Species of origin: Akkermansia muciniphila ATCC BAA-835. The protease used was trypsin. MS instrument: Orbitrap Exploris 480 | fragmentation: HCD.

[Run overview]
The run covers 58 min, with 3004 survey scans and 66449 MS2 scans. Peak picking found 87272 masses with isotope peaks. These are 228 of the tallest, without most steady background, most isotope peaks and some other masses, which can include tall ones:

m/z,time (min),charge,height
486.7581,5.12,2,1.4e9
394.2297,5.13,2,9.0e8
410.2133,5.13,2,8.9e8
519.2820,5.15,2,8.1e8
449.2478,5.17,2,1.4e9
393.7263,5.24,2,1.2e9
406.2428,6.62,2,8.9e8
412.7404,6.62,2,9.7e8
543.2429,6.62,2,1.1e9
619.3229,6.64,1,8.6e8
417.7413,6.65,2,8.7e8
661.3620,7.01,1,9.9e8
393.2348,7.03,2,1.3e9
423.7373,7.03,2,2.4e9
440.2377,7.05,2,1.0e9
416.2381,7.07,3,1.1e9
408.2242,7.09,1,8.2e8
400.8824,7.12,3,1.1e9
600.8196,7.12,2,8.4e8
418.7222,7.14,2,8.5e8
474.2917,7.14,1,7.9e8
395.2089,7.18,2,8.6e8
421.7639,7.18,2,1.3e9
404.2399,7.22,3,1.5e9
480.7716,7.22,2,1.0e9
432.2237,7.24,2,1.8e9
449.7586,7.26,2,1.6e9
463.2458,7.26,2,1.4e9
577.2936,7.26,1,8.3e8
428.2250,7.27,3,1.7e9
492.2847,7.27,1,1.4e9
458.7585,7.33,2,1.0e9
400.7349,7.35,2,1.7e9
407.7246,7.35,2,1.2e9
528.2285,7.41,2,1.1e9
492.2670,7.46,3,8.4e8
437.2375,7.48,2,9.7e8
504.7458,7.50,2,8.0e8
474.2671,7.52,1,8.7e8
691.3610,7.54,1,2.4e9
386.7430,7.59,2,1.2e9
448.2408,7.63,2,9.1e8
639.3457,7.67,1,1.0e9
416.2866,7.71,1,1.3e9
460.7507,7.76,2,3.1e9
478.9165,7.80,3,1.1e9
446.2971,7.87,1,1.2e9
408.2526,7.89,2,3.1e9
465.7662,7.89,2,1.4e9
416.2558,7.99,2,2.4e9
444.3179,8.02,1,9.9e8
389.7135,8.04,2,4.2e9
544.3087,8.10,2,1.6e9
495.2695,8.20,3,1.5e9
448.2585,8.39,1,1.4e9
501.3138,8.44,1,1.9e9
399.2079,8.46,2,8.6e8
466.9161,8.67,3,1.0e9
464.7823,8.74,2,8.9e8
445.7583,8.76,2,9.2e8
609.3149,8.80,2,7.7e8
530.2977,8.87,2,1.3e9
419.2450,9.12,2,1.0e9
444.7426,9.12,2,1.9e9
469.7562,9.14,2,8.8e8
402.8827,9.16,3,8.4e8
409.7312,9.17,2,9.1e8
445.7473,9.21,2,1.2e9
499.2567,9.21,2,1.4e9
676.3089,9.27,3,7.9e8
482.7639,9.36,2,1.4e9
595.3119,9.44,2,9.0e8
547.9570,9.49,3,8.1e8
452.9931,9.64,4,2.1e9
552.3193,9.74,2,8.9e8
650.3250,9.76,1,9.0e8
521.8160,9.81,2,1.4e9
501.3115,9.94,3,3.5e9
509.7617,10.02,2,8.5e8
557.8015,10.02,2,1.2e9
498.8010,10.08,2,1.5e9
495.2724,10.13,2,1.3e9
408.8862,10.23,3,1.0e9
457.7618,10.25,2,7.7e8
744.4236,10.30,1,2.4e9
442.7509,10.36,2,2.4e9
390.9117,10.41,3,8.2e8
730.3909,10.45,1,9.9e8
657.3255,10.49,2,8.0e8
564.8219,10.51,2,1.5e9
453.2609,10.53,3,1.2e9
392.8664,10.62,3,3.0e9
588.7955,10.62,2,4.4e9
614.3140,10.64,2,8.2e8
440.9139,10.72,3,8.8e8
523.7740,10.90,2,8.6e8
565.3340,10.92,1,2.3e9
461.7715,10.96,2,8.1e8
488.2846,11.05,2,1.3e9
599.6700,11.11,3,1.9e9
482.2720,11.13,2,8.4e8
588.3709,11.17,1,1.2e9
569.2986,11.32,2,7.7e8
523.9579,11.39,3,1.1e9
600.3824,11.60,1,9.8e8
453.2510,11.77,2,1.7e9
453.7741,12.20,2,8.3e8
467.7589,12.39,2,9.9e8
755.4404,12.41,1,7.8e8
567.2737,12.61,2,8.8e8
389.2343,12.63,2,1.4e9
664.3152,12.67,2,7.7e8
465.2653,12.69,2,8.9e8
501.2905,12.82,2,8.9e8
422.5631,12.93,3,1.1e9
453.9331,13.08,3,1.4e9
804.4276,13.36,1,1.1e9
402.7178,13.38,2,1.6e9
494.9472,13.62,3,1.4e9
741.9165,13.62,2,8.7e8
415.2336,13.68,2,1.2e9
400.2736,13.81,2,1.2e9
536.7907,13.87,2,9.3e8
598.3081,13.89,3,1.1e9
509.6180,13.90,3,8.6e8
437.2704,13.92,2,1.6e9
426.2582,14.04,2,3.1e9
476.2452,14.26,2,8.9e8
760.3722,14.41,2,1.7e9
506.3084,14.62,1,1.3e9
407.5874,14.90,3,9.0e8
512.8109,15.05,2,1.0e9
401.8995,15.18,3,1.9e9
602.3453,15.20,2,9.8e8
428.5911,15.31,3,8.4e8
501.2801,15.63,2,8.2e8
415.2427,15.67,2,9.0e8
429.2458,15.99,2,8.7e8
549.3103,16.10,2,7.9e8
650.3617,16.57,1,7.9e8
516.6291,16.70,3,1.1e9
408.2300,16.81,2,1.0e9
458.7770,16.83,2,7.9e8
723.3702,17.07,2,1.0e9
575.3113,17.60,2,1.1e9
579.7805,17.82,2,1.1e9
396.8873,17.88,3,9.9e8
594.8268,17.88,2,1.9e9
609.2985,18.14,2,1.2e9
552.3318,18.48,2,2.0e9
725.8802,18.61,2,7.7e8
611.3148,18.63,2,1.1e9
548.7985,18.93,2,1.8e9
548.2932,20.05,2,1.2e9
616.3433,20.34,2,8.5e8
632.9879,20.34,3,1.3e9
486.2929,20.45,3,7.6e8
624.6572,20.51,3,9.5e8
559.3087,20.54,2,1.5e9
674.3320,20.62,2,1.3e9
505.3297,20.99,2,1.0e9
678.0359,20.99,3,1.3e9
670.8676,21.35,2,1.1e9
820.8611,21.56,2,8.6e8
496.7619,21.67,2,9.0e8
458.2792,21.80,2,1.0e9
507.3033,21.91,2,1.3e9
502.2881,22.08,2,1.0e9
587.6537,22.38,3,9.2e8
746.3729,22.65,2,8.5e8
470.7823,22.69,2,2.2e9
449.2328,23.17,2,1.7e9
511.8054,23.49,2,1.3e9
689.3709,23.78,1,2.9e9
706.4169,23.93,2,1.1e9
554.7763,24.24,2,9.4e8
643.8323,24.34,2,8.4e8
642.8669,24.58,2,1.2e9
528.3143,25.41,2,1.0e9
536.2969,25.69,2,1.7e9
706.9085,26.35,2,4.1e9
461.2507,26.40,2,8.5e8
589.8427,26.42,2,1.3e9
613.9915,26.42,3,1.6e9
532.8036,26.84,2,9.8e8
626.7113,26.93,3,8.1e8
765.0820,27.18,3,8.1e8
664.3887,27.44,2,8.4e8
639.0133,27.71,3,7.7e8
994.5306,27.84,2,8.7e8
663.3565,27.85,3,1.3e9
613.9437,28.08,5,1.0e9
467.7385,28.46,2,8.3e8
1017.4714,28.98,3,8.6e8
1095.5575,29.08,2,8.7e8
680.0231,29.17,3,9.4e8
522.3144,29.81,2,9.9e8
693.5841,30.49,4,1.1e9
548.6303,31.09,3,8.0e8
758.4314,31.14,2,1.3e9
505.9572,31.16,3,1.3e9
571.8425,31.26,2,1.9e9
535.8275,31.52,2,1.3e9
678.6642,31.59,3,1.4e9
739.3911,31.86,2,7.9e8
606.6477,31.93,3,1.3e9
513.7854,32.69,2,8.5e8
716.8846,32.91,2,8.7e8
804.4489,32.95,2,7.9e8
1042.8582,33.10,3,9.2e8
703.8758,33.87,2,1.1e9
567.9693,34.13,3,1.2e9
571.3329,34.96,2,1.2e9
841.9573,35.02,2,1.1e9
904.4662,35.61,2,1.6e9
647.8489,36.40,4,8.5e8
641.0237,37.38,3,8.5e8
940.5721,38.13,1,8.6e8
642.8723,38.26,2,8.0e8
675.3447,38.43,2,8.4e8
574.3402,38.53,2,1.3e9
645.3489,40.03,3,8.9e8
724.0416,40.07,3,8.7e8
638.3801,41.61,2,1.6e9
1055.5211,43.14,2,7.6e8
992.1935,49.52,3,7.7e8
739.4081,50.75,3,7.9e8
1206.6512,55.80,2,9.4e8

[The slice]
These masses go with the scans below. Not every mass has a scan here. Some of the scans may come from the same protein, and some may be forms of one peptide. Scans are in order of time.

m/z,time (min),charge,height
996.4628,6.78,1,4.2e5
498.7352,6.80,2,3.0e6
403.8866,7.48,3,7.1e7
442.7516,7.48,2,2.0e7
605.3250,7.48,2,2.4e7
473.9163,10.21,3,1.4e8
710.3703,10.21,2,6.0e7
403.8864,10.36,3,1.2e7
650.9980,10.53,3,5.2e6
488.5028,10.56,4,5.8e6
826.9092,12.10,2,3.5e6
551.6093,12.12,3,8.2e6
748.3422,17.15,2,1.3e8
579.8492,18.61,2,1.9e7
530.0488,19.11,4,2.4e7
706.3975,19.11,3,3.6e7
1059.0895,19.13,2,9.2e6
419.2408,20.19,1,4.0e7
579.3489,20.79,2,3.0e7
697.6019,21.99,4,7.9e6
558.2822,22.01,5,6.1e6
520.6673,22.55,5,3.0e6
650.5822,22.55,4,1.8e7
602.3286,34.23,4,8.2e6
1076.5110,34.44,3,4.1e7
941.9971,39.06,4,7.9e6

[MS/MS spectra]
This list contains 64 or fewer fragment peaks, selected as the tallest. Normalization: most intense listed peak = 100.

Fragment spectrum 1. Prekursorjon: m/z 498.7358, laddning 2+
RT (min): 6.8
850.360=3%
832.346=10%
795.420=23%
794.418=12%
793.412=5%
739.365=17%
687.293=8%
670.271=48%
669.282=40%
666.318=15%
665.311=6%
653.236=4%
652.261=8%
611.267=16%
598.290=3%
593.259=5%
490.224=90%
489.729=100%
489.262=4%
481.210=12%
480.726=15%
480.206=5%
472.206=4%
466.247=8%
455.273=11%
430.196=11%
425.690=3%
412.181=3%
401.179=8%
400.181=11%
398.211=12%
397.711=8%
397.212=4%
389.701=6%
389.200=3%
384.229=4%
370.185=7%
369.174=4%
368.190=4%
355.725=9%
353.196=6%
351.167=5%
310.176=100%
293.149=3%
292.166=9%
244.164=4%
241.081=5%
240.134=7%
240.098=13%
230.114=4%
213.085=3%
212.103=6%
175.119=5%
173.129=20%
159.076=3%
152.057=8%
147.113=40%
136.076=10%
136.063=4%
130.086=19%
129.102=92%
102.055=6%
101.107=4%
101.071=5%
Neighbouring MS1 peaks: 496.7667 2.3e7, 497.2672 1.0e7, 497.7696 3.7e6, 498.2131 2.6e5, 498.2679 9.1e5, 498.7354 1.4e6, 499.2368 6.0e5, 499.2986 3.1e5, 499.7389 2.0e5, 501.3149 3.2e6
Call: QEKEGDYK - confident, 99%
Source protein: DUF4398 domain-containing protein (Amuc_1904, B2UNK2)
Ion assignments:
mz,ion
101.07,a1
101.11,K immonium
102.06,E immonium
129.10,y1-H2O
130.09,y1-NH3
136.08,Y immonium
147.11,y1
230.11,a2
240.10,b2-H2O
241.08,b2-NH3
292.17,y2-H2O
293.15,y2-NH3
310.18,y2
368.19,b3-H2O
369.17,b3-NH3
370.19,y6 2+
430.20,int. KEGD
489.73,precursor-H2O 2+
490.22,precursor-NH3 2+
593.26,y5-H2O
611.27,y5
669.28,b6-H2O
670.27,b6-NH3
687.29,b6
739.37,y6
832.35,b7-H2O
850.36,b7

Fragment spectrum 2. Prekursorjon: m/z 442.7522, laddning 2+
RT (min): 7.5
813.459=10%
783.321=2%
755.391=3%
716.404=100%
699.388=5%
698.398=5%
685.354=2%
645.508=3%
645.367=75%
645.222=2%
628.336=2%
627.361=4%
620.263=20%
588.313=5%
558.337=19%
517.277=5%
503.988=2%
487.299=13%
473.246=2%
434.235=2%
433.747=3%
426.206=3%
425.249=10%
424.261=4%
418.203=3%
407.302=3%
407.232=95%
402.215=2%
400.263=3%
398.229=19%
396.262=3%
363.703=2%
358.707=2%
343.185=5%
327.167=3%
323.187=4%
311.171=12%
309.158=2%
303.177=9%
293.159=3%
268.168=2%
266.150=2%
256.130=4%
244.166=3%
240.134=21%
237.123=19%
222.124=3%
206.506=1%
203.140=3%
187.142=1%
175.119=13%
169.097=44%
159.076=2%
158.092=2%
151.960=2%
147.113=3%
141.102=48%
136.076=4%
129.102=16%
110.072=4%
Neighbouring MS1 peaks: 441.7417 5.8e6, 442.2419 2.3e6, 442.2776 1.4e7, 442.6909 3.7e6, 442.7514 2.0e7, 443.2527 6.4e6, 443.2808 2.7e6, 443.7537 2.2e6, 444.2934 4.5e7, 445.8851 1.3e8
Call: APASASRPK - confident, 99%
Source protein: DUF4398 domain-containing protein (Amuc_1904, B2UNK2)
Ion assignments:
mz,ion
129.10,y1-H2O
141.10,a2
147.11,y1
159.08,int. AS
169.10,b2
222.12,b3-H2O
240.13,b3
244.17,y2
256.13,int. PAS
309.16,b4-H2O
323.19,y6 2+
327.17,b4
358.71,y7 2+
398.23,y8-H2O 2+
400.26,y3
407.23,y8 2+
433.75,precursor-H2O 2+
434.24,precursor-NH3 2+
487.30,y4
558.34,y5
627.36,y6-H2O
628.34,y6-NH3
645.37,y6
698.40,y7-H2O
716.40,y7
813.46,y8

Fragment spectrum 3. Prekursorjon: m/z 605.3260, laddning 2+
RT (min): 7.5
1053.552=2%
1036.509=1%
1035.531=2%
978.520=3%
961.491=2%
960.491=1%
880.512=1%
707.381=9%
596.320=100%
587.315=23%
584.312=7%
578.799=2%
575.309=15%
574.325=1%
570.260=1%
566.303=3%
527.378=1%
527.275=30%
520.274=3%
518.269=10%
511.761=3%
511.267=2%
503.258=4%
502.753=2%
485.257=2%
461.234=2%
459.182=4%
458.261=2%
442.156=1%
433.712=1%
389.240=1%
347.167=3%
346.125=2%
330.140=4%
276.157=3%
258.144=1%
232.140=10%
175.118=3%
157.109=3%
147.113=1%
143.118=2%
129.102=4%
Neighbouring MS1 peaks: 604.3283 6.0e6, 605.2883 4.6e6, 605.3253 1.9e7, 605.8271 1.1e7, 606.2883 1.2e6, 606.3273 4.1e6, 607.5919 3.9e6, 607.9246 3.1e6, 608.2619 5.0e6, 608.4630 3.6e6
Call: GLPPRADRDGR - confident, 99%
Source protein: DUF4398 domain-containing protein (Amuc_1904, B2UNK2)
Ion assignments:
mz,ion
143.12,a2
157.11,y1-H2O
175.12,y1
232.14,y2
330.14,y3-NH3
347.17,y3
485.26,y4-H2O
511.27,y9-H2O 2+
511.76,y9-NH3 2+
518.27,b10 2+
520.27,y9 2+
596.32,precursor-H2O 2+
707.38,b7
960.49,b9-H2O
961.49,b9-NH3
978.52,b9
1035.53,b10

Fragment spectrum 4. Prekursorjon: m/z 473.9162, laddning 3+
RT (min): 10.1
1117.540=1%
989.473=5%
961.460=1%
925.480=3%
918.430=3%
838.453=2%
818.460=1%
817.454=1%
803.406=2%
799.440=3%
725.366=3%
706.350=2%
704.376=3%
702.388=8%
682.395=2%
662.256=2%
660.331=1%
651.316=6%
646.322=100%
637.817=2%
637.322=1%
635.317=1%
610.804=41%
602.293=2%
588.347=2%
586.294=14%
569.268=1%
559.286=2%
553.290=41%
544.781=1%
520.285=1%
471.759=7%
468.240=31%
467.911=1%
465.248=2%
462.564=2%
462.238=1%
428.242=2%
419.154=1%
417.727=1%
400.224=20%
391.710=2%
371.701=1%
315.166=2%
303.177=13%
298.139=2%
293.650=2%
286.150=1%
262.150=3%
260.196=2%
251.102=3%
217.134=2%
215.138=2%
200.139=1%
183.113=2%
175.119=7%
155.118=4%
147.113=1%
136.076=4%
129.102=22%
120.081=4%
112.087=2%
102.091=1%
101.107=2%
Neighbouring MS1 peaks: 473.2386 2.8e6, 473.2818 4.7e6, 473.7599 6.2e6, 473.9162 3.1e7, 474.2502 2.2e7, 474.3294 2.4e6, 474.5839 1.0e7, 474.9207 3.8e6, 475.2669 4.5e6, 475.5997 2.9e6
Call: KADYSLRPGEQR - confident, 99%
Source protein: DUF4398 domain-containing protein (Amuc_1904, B2UNK2)
Ion assignments:
mz,ion
101.11,a1
112.09,R-NH3 immonium
136.08,Y immonium
175.12,y1
183.11,b2-NH3
200.14,b2
251.10,int. YS
286.15,y2-NH3
293.65,y5 2+
298.14,b3-NH3
303.18,y2
315.17,b3
371.70,y6 2+
417.73,b7 2+
428.24,y7 2+
467.91,precursor-H2O 3+
468.24,precursor-NH3 3+
471.76,y8 2+
520.29,int. YSLR
544.78,y9-NH3 2+
553.29,y9 2+
559.29,b10 2+
569.27,y5-NH3
586.29,y5
602.29,y10-NH3 2+
610.80,y10 2+
637.32,y11-H2O 2+
646.32,y11 2+
660.33,b6-H2O
725.37,y6-NH3
838.45,y7-NH3
925.48,y8-NH3

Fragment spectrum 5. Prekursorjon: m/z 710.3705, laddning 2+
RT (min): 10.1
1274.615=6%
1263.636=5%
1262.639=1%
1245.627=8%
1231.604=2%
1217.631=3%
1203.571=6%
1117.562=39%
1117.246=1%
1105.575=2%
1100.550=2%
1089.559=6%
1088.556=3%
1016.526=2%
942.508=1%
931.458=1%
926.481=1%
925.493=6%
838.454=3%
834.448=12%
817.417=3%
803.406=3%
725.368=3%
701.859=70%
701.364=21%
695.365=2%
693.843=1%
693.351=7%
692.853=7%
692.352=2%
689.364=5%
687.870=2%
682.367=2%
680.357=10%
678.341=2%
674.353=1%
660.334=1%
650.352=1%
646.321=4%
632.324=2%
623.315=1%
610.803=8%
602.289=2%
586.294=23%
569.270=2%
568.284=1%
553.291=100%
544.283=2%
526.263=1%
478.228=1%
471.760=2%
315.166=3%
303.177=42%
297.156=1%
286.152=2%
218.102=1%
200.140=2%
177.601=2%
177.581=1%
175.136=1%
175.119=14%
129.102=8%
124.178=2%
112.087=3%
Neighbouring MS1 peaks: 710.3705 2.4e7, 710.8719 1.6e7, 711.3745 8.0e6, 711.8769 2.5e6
Same neutral mass as scan 4, at another charge and at about the same time. Recurring here: that scan's b3, y1, y2, y5, y8 2+, y9 2+, y10 2+ and y11 2+.
Call: KADYSLRPGEQR - confident, 99%
Source protein: DUF4398 domain-containing protein (Amuc_1904, B2UNK2)
Ion assignments:
mz,ion
112.09,R-NH3 immonium
175.12,y1
200.14,b2
286.15,y2-NH3
297.16,b3-H2O
303.18,y2
315.17,b3
471.76,y8 2+
478.23,b4
544.28,y9-H2O 2+
553.29,y9 2+
568.28,y5-H2O
569.27,y5-NH3
586.29,y5
602.29,y10-NH3 2+
610.80,y10 2+
623.32,b11 2+
646.32,y11 2+
650.35,a6
660.33,b6-H2O
678.34,b6
701.36,precursor-H2O 2+
701.86,precursor-NH3 2+
725.37,y6-NH3
817.42,b7-NH3
834.45,b7
838.45,y7-NH3
942.51,y8
1088.56,y9-NH3
1105.58,y9
1117.56,b10
1203.57,y10-NH3
1217.63,a11
1245.63,b11
1274.62,y11-NH3

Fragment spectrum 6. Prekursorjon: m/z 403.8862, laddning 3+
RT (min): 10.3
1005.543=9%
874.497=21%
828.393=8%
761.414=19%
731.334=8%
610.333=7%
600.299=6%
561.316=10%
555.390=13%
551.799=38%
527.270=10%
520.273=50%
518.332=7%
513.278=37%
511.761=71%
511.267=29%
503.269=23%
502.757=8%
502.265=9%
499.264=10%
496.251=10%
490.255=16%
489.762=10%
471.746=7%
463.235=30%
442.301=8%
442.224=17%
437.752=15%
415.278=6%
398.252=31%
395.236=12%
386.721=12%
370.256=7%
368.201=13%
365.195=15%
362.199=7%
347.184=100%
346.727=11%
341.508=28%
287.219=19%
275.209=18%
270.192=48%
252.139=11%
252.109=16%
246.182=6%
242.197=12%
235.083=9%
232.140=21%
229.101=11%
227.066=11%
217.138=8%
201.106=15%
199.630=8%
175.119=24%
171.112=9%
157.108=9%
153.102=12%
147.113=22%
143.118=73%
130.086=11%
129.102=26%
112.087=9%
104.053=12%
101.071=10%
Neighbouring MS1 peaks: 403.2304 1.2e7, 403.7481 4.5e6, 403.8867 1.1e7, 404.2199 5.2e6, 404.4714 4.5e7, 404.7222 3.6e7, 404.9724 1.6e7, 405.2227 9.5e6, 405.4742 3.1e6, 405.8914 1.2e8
Same neutral mass as scan 3, at another charge, but 3 min later. Shared peaks include that scan's y1, y2 and y9 2+.
Call: GLPPRADRDGR - confident, 99%
Source protein: DUF4398 domain-containing protein (Amuc_1904, B2UNK2)
Ion assignments:
mz,ion
112.09,R-NH3 immonium
143.12,a2
153.10,b2-H2O
157.11,y1-H2O
171.11,b2
175.12,y1
232.14,y2
252.14,y4 2+
347.18,y9 3+
463.24,y8-NH3 2+
471.75,y8 2+
489.76,b9 2+
503.27,y4
511.27,y9-H2O 2+
511.76,y9-NH3 2+
520.27,y9 2+
Likely co-fragmented peptide: RLQDPMLNEKDKK [z=4] - y1 147.11, b2 270.19, y2 275.21, b3 398.25, b4 513.28, y4 518.33, b5 610.33, y6 761.41, y7 874.50, y8 1005.54

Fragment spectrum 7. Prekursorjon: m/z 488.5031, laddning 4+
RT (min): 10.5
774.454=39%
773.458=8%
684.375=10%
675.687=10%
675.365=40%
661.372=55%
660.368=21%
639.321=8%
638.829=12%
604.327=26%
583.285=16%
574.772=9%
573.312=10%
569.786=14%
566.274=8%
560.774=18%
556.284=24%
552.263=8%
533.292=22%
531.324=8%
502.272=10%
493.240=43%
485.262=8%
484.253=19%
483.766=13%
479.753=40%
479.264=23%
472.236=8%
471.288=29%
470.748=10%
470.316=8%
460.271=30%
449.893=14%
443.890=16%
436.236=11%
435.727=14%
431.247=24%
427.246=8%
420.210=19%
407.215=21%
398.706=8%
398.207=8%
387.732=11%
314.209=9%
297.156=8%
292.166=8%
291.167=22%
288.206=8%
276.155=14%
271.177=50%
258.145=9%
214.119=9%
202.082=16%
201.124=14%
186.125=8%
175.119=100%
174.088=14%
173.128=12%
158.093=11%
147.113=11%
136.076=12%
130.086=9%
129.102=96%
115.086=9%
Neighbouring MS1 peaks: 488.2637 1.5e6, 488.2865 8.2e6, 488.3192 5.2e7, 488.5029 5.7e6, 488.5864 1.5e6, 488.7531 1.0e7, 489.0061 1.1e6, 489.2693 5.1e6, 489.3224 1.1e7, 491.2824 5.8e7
Call: AARQEKEGDYKAALESGK - confident, 99%
Source protein: DUF4398 domain-containing protein (Amuc_1904, B2UNK2)
Ion assignments:
mz,ion
115.09,a2
129.10,y1-H2O
130.09,y1-NH3
136.08,Y immonium
147.11,y1
186.13,y2-H2O
258.15,y5-H2O 2+
271.18,int. KAA
291.17,y3
398.21,b7-H2O 2+
398.71,b7-NH3 2+
407.22,b7 2+
420.21,y4
427.25,b4
435.73,b8 2+
449.89,b12 3+
483.77,y9 2+
484.25,precursor-NH3 4+
493.24,b9 2+
533.29,y5
556.28,b5
569.79,y11 2+
574.77,b10 2+
583.29,b16 3+
604.33,y6
638.83,b11 2+
675.37,y7
684.38,b6

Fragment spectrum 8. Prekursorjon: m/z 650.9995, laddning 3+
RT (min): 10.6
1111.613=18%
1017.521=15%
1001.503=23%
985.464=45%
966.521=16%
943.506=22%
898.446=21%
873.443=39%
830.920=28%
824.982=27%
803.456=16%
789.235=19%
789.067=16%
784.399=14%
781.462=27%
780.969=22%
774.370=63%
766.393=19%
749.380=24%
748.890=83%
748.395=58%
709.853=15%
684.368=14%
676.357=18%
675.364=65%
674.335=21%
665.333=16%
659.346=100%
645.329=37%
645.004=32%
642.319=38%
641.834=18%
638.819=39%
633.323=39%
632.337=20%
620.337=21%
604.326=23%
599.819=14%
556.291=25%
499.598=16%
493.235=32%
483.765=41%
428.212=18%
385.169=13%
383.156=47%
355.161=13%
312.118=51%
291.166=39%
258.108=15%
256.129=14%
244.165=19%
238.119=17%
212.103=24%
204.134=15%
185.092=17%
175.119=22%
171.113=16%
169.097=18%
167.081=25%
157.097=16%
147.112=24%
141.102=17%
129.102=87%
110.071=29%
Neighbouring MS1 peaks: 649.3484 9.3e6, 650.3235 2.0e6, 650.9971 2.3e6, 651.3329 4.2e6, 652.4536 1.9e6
Same neutral mass as scan 7, at another charge and at about the same time. Recurring here: that scan's b6, b9 2+, b11 2+, y1, y3, y6, y7 and y9 2+.
Call: AARQEKEGDYKAALESGK - confident, 99%
Source protein: DUF4398 domain-containing protein (Amuc_1904, B2UNK2)
Ion assignments:
mz,ion
129.10,y1-H2O
147.11,y1
204.13,y2
291.17,y3
483.77,y9 2+
493.24,b9 2+
556.29,b5
604.33,y6
638.82,b11 2+
645.00,precursor-H2O 3+
645.33,precursor-NH3 3+
665.33,b12-H2O 2+
674.34,b12 2+
675.36,y7
684.37,b6
709.85,b13 2+
766.39,b14 2+
803.46,y8
830.92,b15 2+
966.52,y9
985.46,b9
Likely co-fragmented peptide: VAEQVDPATQSR [z=2] - b2 171.11, y1 175.12, b4 428.21, y6 659.35, y7 774.37, y8 873.44, y9 1001.50

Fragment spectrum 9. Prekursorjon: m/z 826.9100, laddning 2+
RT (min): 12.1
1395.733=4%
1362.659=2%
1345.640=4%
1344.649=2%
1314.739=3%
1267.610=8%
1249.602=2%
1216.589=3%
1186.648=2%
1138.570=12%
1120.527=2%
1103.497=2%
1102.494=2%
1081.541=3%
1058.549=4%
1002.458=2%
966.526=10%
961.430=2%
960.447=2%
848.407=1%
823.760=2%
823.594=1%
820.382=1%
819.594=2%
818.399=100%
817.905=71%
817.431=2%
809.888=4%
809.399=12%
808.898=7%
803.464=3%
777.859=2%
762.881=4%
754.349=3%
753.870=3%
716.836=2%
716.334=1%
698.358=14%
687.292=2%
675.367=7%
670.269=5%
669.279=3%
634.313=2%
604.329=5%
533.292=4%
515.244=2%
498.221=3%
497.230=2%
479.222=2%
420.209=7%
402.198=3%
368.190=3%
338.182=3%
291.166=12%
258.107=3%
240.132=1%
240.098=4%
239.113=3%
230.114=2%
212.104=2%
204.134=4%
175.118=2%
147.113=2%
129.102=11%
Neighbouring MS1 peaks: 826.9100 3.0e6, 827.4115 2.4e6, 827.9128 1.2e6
Relative to scan 8, this peptide measures about 298.17 Da lighter. Shared peaks include scan 8's y1, y2, y3, y6, y7, y8 and y9. Moved by the same mass: that scan's b9 to 687.29 (b6 here).
Call: QEKEGDYKAALESGK - confident, 99%
Source protein: DUF4398 domain-containing protein (Amuc_1904, B2UNK2)
Ion assignments:
mz,ion
129.10,y1-H2O
147.11,y1
204.13,y2
230.11,a2
240.10,b2-H2O
258.11,b2
291.17,y3
338.18,y7 2+
368.19,b3-H2O
402.20,y4-H2O
420.21,y4
497.23,b4-H2O
498.22,b4-NH3
515.24,b4
533.29,y5
604.33,y6
634.31,y12 2+
669.28,b6-H2O
670.27,b6-NH3
675.37,y7
687.29,b6
698.36,y13 2+
716.33,b13-H2O 2+
716.84,b13-NH3 2+
762.88,y14 2+
803.46,y8
817.91,precursor-H2O 2+
818.40,precursor-NH3 2+
960.45,b8-H2O
961.43,b8-NH3
966.53,y9
1081.54,y10
1103.50,b10-NH3
1120.53,b10
1138.57,y11
1216.59,b11-NH3
1249.60,y12-H2O
1267.61,y12
1344.65,b12-H2O
1345.64,b12-NH3
1362.66,b12

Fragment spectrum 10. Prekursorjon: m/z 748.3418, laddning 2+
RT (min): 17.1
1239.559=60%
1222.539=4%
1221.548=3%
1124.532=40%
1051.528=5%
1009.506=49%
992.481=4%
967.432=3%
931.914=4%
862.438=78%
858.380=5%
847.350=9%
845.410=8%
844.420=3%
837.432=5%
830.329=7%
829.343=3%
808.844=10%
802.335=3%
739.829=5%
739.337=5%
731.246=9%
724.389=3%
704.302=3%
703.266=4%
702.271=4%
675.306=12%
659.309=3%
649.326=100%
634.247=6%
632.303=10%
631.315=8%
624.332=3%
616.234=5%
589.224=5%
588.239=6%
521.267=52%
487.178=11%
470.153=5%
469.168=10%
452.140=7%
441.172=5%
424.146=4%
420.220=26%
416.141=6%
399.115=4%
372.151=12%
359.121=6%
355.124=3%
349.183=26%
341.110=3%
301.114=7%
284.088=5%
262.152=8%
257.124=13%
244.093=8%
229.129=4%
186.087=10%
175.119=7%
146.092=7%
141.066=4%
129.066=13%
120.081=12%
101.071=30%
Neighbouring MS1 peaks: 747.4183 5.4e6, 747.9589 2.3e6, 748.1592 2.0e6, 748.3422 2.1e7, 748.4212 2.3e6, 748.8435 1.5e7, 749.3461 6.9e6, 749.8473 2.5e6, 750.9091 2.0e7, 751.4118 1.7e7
Call: AGQDDFNVQTASSR - confident, 99%
Source protein: Uncharacterized protein (Amuc_1385, B2UKT6)
Ion assignments:
mz,ion
101.07,a2
120.08,F immonium
129.07,b2
175.12,y1
186.09,int. GQ
229.13,a3
244.09,int. QD
257.12,b3
262.15,y2
301.11,int. GQD
349.18,y3
355.12,b4-NH3
359.12,int. QDD
372.15,b4
416.14,int. GQDD
420.22,y4
469.17,b5-H2O
470.15,b5-NH3
487.18,b5
521.27,y5
616.23,b6-H2O
631.32,y6-H2O
632.30,y6-NH3
634.25,b6
649.33,y6
675.31,y12-H2O 2+
739.34,precursor-H2O 2+
739.83,precursor-NH3 2+
829.34,b8-H2O
830.33,b8-NH3
844.42,y8-H2O
845.41,y8-NH3
847.35,b8
862.44,y8
992.48,y9-NH3
1009.51,y9
1124.53,y10
1221.55,y11-H2O
1222.54,y11-NH3
1239.56,y11

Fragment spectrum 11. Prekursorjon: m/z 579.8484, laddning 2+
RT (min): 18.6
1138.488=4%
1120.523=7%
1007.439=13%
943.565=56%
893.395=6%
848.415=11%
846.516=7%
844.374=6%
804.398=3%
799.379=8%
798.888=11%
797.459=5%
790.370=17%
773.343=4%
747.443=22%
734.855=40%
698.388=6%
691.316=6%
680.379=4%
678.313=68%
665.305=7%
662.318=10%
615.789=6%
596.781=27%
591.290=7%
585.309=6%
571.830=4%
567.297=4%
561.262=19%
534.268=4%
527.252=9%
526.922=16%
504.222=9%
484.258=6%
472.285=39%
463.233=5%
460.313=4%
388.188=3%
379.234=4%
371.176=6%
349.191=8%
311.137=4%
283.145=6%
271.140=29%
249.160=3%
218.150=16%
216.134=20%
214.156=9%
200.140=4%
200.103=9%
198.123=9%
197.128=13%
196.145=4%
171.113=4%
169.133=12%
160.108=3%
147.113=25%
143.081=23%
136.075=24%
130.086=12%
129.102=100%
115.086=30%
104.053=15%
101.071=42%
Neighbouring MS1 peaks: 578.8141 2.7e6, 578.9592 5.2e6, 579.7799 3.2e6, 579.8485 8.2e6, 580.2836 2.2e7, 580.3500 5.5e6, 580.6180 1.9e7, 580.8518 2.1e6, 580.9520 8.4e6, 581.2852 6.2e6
Call: SKPVC(+71.04)ITLVK - likely, 75%
Source protein: Uncharacterized protein (Amuc_1385, B2UKT6), if the peptide is right
Ion assignments:
mz,ion
129.10,y1-H2O
130.09,y1-NH3
147.11,y1
198.12,b2-H2O
216.13,b2
371.18,int. PVC(+71.04)
460.31,y4
472.29,y8 2+
484.26,int. PVC(+71.04)I
585.31,int. PVC(+71.04)IT
698.39,int. PVC(+71.04)ITL
747.44,y6
846.52,y7
943.57,y8

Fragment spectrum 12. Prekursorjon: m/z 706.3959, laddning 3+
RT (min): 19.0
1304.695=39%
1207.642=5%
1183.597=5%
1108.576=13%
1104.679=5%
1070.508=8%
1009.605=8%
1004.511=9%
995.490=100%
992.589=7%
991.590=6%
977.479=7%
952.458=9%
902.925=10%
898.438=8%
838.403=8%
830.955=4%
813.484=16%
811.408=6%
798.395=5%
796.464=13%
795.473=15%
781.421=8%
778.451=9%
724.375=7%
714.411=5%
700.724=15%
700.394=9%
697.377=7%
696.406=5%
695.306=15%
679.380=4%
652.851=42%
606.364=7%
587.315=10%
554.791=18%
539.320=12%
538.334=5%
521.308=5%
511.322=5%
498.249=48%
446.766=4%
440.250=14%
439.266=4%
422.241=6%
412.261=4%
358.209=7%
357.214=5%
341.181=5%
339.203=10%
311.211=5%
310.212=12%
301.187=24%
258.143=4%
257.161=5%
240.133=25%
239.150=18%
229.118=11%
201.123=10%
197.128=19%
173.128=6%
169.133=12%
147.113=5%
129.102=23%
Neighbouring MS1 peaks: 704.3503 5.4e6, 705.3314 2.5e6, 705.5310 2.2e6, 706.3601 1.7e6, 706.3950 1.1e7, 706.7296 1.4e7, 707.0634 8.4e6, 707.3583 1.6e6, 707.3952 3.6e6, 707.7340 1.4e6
Call: QKTVVGTVPVLPSSHGTQPGK - confident, 99%
Source protein: DUF4398 domain-containing protein (Amuc_1904, B2UNK2)
Ion assignments:
mz,ion
129.10,y1-H2O
147.11,y1
169.13,int. VP-CO
173.13,int. TV-CO
197.13,int. VP
201.12,int. TV
239.15,b2-H2O
240.13,b2-NH3
257.16,b2
258.14,int. VGT
301.19,y3
310.21,int. PVL
341.18,b3-NH3
357.21,int. TVVG
358.21,b3
439.27,b4-H2O
440.25,b4-NH3
446.77,b9-H2O 2+
498.25,y10 2+
538.33,b5-H2O
539.32,b5-NH3
554.79,y11 2+
587.32,y6
652.85,y13 2+
696.41,b7-H2O
700.39,precursor-H2O 3+
700.72,precursor-NH3 3+
714.41,b7
724.38,y7
781.42,y16 2+
795.47,b8-H2O
796.46,b8-NH3
811.41,y8
813.48,b8
830.96,y17 2+
898.44,y9
977.48,y10-H2O
991.59,b10-H2O
992.59,b10-H2O isotope
995.49,y10
1009.61,b10
1104.68,b11-H2O
1108.58,y11
1207.64,y12
1304.70,y13

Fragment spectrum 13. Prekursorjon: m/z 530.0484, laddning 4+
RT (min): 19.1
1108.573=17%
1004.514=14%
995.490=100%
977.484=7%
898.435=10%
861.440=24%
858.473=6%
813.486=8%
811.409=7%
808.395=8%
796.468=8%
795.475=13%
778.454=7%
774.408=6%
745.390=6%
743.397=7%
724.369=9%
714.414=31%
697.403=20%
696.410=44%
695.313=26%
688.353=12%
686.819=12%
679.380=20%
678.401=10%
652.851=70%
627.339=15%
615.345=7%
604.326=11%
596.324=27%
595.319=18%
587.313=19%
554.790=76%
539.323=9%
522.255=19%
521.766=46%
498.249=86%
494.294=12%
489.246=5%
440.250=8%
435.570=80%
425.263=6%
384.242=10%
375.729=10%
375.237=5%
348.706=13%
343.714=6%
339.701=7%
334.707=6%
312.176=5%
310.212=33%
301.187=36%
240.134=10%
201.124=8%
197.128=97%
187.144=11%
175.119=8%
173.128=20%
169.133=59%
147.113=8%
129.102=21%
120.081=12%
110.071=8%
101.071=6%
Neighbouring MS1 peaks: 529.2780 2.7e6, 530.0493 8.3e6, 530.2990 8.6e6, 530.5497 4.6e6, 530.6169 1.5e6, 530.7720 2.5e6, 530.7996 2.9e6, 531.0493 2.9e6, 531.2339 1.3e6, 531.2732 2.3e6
The same neutral mass as scan 12, in a different charge state and at about the same time. The peaks in common include that scan's y7, y8, y9, y10, y10 2+, y11, y11 2+ and y13 2+.
Call: QKTVVGTVPVLPSSHGTQPGK - confident, 99%
Source protein: DUF4398 domain-containing protein (Amuc_1904, B2UNK2)
Ion assignments:
mz,ion
101.07,a1
110.07,H immonium
120.08,b2-H2O 2+
129.10,y1-H2O
147.11,y1
169.13,int. VP-CO
173.13,int. TV-CO
197.13,int. VP
201.12,int. TV
240.13,b2-NH3
301.19,y3
310.21,int. PVL
348.71,b7-H2O 2+
435.57,y13 3+
440.25,b4-NH3
489.25,y10-H2O 2+
494.29,int. PVLPS
498.25,y10 2+
539.32,b5-NH3
554.79,y11 2+
587.31,y6
595.32,y12-H2O 2+
604.33,y12 2+
652.85,y13 2+
696.41,b7-H2O
697.40,b14 2+
714.41,b7
724.37,y7
795.48,b8-H2O
811.41,y8
813.49,b8
898.44,y9
977.48,y10-H2O
995.49,y10
1108.57,y11
Likely co-fragmented peptide: QASFAMIHR [z=2] - y1 175.12, y2 312.18, y3 425.26, y5 627.34, y6 774.41, y7 861.44

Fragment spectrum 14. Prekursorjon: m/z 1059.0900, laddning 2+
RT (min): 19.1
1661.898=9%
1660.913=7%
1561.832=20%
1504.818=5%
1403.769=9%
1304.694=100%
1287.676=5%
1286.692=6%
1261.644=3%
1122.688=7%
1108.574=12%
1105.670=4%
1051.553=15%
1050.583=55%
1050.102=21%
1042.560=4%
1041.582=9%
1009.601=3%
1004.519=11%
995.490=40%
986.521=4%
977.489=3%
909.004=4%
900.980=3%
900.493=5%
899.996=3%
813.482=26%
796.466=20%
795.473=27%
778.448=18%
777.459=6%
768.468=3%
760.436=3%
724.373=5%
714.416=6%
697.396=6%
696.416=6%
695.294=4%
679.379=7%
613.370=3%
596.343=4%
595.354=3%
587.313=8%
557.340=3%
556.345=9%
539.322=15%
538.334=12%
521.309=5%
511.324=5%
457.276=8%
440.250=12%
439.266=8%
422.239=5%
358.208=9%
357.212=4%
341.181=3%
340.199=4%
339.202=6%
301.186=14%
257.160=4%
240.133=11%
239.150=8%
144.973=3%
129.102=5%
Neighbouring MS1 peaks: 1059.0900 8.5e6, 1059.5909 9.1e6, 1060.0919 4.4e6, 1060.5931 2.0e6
The same neutral mass as scan 12, in a different charge state and at about the same time. Recurring here: scan 12's b8, b10, y3, y6, y7, y10, y11 and y13.
Call: QKTVVGTVPVLPSSHGTQPGK - confident, 99%
Source protein: DUF4398 domain-containing protein (Amuc_1904, B2UNK2)
Ion assignments:
mz,ion
129.10,y1-H2O
239.15,b2-H2O
240.13,b2-NH3
257.16,b2
301.19,y3
340.20,b3-H2O
341.18,b3-NH3
357.21,int. TVVG
358.21,b3
439.27,b4-H2O
440.25,b4-NH3
457.28,b4
538.33,b5-H2O
539.32,b5-NH3
556.35,b5
587.31,y6
595.35,b6-H2O
596.34,b6-NH3
613.37,b6
714.42,b7
724.37,y7
795.47,b8-H2O
813.48,b8
900.00,b18-H2O 2+
900.49,b18-NH3 2+
909.00,b18 2+
995.49,y10
1009.60,b10
1050.58,precursor-NH3 2+
1105.67,b11-NH3
1108.57,y11
1122.69,b11
1286.69,y13-H2O
1287.68,y13-NH3
1304.69,y13
1403.77,y14
1504.82,y15
1561.83,y16
1660.91,y17

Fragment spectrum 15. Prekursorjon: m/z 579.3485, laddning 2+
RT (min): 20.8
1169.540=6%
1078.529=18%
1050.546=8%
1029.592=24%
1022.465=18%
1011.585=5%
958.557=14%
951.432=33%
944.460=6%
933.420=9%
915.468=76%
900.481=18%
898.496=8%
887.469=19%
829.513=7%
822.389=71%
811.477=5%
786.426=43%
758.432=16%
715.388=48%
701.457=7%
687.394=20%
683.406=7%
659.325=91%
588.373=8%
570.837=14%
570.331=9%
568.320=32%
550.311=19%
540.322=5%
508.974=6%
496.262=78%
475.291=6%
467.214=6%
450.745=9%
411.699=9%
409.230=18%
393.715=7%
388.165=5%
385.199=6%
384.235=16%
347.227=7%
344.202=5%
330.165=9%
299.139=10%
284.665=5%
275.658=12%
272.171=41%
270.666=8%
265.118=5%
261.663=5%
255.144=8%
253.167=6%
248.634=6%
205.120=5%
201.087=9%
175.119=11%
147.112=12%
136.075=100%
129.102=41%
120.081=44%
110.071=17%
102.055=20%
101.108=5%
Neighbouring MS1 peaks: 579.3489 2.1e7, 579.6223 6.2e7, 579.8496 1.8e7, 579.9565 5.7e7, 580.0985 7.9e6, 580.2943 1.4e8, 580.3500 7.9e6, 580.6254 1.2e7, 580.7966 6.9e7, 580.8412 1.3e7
Call: KAEQLLQSLK - probable, 90%
Source protein: DUF4398 domain-containing protein (Amuc_1904, B2UNK2)
Ion assignments:
mz,ion
101.11,a1
102.06,E immonium
129.10,y1-H2O
147.11,y1
347.23,y3
475.29,y4
570.33,b5
570.84,precursor-NH3 2+
588.37,y5
683.41,b6
701.46,y6
811.48,b7
829.51,y7
898.50,b8
958.56,y8
1011.59,b9
1029.59,y9
Likely co-fragmented peptide: LRNPSFAEYYSHPR [z=3] - y1 175.12, y2 272.17, b3 384.24, y3 409.23, y4 496.26, b5 568.32, y5 659.33, b6 715.39, b7 786.43, y6 822.39, b8 915.47, y7 951.43, y8 1022.47, b9 1078.53, y9 1169.54

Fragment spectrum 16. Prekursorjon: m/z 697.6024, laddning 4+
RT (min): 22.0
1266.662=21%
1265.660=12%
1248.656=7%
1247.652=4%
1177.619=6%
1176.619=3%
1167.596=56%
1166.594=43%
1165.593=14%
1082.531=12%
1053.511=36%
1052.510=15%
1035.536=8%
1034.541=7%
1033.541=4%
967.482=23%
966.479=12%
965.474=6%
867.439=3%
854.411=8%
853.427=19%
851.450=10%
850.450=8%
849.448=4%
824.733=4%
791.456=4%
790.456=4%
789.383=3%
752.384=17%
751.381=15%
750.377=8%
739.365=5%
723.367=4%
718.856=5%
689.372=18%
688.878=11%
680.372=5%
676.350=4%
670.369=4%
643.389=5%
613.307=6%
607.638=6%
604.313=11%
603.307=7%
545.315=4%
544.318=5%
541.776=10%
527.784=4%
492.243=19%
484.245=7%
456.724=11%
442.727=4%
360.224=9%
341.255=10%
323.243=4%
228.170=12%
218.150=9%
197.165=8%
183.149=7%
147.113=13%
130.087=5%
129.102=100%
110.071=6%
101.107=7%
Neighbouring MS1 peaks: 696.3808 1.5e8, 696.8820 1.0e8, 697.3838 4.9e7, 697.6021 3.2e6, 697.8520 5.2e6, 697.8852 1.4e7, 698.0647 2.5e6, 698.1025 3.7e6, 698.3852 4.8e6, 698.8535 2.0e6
Call: STKDIETHAVPTAPEKDPFADDFKK - probable, 90%
Source protein: Uncharacterized protein (Amuc_1385, B2UKT6)
Ion assignments:
mz,ion
101.11,K immonium
110.07,H immonium
129.10,y1-H2O
130.09,y1-NH3
147.11,y1
456.72,b8 2+
484.25,y8 2+
492.24,b9 2+
541.78,b10 2+
607.64,b17 3+
676.35,b13 2+
718.86,y12 2+
723.37,y6
965.47,b9-H2O
967.48,y8
Likely co-fragmented peptide: KVISDVFGADAAAK [z=2] - y2 218.15, b2 228.17, b3 341.26, y4 360.22, y7 603.31, y8 750.38, y9 849.45

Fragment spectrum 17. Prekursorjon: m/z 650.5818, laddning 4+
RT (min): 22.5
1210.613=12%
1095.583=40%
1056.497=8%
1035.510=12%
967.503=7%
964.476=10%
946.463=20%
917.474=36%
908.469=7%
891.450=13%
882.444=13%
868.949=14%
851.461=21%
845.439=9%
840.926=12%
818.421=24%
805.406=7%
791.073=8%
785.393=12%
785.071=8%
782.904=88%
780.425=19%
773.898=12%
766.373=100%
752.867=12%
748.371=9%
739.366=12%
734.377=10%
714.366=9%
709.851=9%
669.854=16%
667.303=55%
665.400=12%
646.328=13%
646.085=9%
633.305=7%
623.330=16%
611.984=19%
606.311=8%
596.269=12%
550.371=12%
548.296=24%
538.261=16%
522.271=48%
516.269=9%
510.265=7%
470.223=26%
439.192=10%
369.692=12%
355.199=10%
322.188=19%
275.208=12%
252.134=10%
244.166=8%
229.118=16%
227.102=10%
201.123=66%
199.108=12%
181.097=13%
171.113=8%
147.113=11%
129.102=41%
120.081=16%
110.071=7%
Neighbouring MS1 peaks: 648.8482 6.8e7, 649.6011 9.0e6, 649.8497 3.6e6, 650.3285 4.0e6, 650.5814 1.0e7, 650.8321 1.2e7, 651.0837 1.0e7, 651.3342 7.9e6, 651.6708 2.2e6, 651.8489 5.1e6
Call: DIETHAVPTAPEKDPFADDFKKK - confident, 99%
Source protein: Uncharacterized protein (Amuc_1385, B2UKT6)
Ion assignments:
mz,ion
110.07,H immonium
120.08,F immonium
129.10,y1-H2O
147.11,y1
171.11,int. AV
181.10,int. PT-H2O
199.11,int. PT
201.12,a2
227.10,int. PE
229.12,b2
275.21,y2
355.20,int. PEK
439.19,int. ETHA
470.22,int. PEKD
522.27,y13 3+
548.30,y9 2+
550.37,y4
596.27,b5
611.98,y16 3+
646.09,precursor-H2O 4+
646.33,precursor-NH3 4+
665.40,y5
667.30,b6
669.85,y11 2+
714.37,y19 3+
734.38,y12 2+
752.87,b14 2+
766.37,b7
773.90,y13-H2O 2+
780.43,y6
782.90,y13 2+
791.07,y21 3+
818.42,y14 2+
851.46,y7
868.95,y15 2+
908.47,y16-H2O 2+
917.47,y16 2+
946.46,b9-H2O
964.48,b9
1035.51,b10
1095.58,y9
1210.61,y10

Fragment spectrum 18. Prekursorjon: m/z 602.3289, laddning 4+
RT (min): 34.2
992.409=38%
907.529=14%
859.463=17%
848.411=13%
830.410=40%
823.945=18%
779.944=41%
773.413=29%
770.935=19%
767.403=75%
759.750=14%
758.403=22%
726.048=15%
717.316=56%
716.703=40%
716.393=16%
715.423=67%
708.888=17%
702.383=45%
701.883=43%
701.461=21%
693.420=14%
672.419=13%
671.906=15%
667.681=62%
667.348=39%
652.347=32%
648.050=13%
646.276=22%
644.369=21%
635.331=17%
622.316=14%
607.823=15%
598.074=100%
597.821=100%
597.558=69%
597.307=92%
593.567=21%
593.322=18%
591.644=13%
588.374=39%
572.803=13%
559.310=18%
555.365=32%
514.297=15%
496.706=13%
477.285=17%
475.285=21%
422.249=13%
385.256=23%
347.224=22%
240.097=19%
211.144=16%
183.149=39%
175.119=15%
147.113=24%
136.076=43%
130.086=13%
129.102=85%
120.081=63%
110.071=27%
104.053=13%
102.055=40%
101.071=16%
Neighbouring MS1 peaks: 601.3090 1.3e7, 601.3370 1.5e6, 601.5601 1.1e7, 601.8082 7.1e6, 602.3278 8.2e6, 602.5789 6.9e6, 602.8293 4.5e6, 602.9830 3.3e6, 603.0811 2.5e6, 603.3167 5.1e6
Relative to scan 15, the neutral mass is about 1248.60 Da heavier. Recurring here: scan 15's y1, y3, y4, y5 and y6.
Call: EGDYKAALESGKKAEQLLQSLK - confident, 99%
Source protein: DUF4398 domain-containing protein (Amuc_1904, B2UNK2)
Ion assignments:
mz,ion
101.07,Q immonium
102.06,a1
129.10,y1-H2O
130.09,y1-NH3
136.08,Y immonium
147.11,y1
347.22,y3
385.26,int. GKKA
475.29,y4
477.29,y13 3+
588.37,y5
597.82,precursor-H2O 4+
598.07,precursor-NH3 4+
646.28,b6-H2O
648.05,y18 3+
671.91,y12 2+
701.46,y6
715.42,y13 2+
717.32,b7-H2O
759.75,y21 3+
770.94,y14-H2O 2+
779.94,y14 2+
830.41,b8-H2O
848.41,b8
907.53,y17 2+

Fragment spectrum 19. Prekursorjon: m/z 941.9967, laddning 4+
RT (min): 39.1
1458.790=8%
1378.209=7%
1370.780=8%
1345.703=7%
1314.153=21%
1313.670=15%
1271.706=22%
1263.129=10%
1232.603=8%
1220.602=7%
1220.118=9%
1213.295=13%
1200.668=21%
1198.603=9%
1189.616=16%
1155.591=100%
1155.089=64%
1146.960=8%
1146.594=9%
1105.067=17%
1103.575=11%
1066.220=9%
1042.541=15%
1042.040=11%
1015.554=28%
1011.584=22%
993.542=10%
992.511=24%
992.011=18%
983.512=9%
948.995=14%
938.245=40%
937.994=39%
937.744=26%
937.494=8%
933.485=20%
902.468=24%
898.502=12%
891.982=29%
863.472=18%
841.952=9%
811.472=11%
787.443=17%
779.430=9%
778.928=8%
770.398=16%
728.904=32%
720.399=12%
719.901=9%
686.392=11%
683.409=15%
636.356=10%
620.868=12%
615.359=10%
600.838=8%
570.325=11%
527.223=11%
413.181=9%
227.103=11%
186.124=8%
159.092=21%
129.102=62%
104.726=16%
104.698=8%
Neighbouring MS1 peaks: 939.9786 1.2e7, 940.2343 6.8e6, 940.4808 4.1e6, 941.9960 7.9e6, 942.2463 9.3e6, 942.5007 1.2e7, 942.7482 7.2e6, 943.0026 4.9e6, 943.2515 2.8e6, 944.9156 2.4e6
Relative to scan 15, this peptide measures about 2607.28 Da heavier. The peaks in common include scan 15's b5, b6, b7, b8 and b9.
Call: KAEQLLQSLKTSEPEWNPEWVAGKLDTAAQLQR - confident, 99%
Source protein: DUF4398 domain-containing protein (Amuc_1904, B2UNK2)
Ion assignments:
mz,ion
159.09,W immonium
186.12,int. GK
227.10,int. EP
413.18,int. PEW
527.22,int. PEWN
570.33,b5
600.84,y11 2+
615.36,y5
620.87,b11 2+
636.36,y12 2+
683.41,b6
686.39,y6
719.90,b13-H2O 2+
720.40,b13-NH3 2+
728.90,b13 2+
770.40,y20 3+
778.93,y14 2+
779.43,y14 2+ isotope
787.44,y7
811.47,b7
841.95,b15 2+
891.98,y16 2+
898.50,b8
902.47,y8
937.49,precursor-H2O 4+
937.74,precursor-NH3 4+
937.99,precursor-NH3 4+ isotope
938.25,precursor-NH3 4+ 2nd isotope
949.00,y17 2+
983.51,b17-NH3 2+
992.01,b17 2+
992.51,b17 2+ isotope
1011.58,b9
1015.55,y9
1042.04,y18 2+
1042.54,y18 2+ isotope
1103.58,y29 3+
1105.07,b19 2+
1155.09,y20 2+
1155.59,y20 2+ isotope
1200.67,y11
1263.13,y22 2+
1271.71,y12
1370.78,y13

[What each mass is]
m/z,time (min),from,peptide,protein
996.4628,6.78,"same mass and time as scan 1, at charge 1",QEKEGDYK,DUF4398 domain-containing protein (B2UNK2)
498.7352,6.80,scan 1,QEKEGDYK,DUF4398 domain-containing protein (B2UNK2)
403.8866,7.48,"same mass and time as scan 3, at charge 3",GLPPRADRDGR,DUF4398 domain-containing protein (B2UNK2)
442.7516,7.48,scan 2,APASASRPK,DUF4398 domain-containing protein (B2UNK2)
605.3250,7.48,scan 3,GLPPRADRDGR,DUF4398 domain-containing protein (B2UNK2)
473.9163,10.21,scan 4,KADYSLRPGEQR,DUF4398 domain-containing protein (B2UNK2)
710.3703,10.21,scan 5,KADYSLRPGEQR,DUF4398 domain-containing protein (B2UNK2)
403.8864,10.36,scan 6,GLPPRADRDGR,DUF4398 domain-containing protein (B2UNK2)
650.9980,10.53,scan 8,AARQEKEGDYKAALESGK,DUF4398 domain-containing protein (B2UNK2)
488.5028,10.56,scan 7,AARQEKEGDYKAALESGK,DUF4398 domain-containing protein (B2UNK2)
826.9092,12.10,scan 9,QEKEGDYKAALESGK,DUF4398 domain-containing protein (B2UNK2)
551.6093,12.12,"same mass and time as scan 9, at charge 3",QEKEGDYKAALESGK,DUF4398 domain-containing protein (B2UNK2)
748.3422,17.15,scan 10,AGQDDFNVQTASSR,Uncharacterized protein (B2UKT6)
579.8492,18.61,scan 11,SKPVC(+71.04)ITLVK (uncertain),"Uncharacterized protein (B2UKT6), if the peptide is right"
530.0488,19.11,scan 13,QKTVVGTVPVLPSSHGTQPGK,DUF4398 domain-containing protein (B2UNK2)
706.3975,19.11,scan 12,QKTVVGTVPVLPSSHGTQPGK,DUF4398 domain-containing protein (B2UNK2)
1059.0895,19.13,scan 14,QKTVVGTVPVLPSSHGTQPGK,DUF4398 domain-containing protein (B2UNK2)
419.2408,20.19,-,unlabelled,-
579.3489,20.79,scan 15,KAEQLLQSLK,DUF4398 domain-containing protein (B2UNK2)
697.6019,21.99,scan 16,STKDIETHAVPTAPEKDPFADDFKK,Uncharacterized protein (B2UKT6)
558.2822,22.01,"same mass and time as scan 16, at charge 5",STKDIETHAVPTAPEKDPFADDFKK,Uncharacterized protein (B2UKT6)
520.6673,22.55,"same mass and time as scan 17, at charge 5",DIETHAVPTAPEKDPFADDFKKK,Uncharacterized protein (B2UKT6)
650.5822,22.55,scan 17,DIETHAVPTAPEKDPFADDFKKK,Uncharacterized protein (B2UKT6)
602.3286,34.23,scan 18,EGDYKAALESGKKAEQLLQSLK,DUF4398 domain-containing protein (B2UNK2)
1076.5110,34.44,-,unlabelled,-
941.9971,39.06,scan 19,KAEQLLQSLKTSEPEWNPEWVAGKLDTAAQLQR,DUF4398 domain-containing protein (B2UNK2)

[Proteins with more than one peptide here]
- Scans 1, 2, 3, 4, 5, 6, 7, 8, 9, 12, 13, 14, 15, 18 and 19: 10 peptides of DUF4398 domain-containing protein (Amuc_1904, B2UNK2). These scans cover residues 38-88, 102-113, 127-147, 150-158 and 181-191 of its 196 residues.
- Scans 10, 16 and 17: 3 peptides of Uncharacterized protein (Amuc_1385, B2UKT6). These scans cover residues 21-34 and 144-169 of its 171 residues. Scan 11 may belong here too.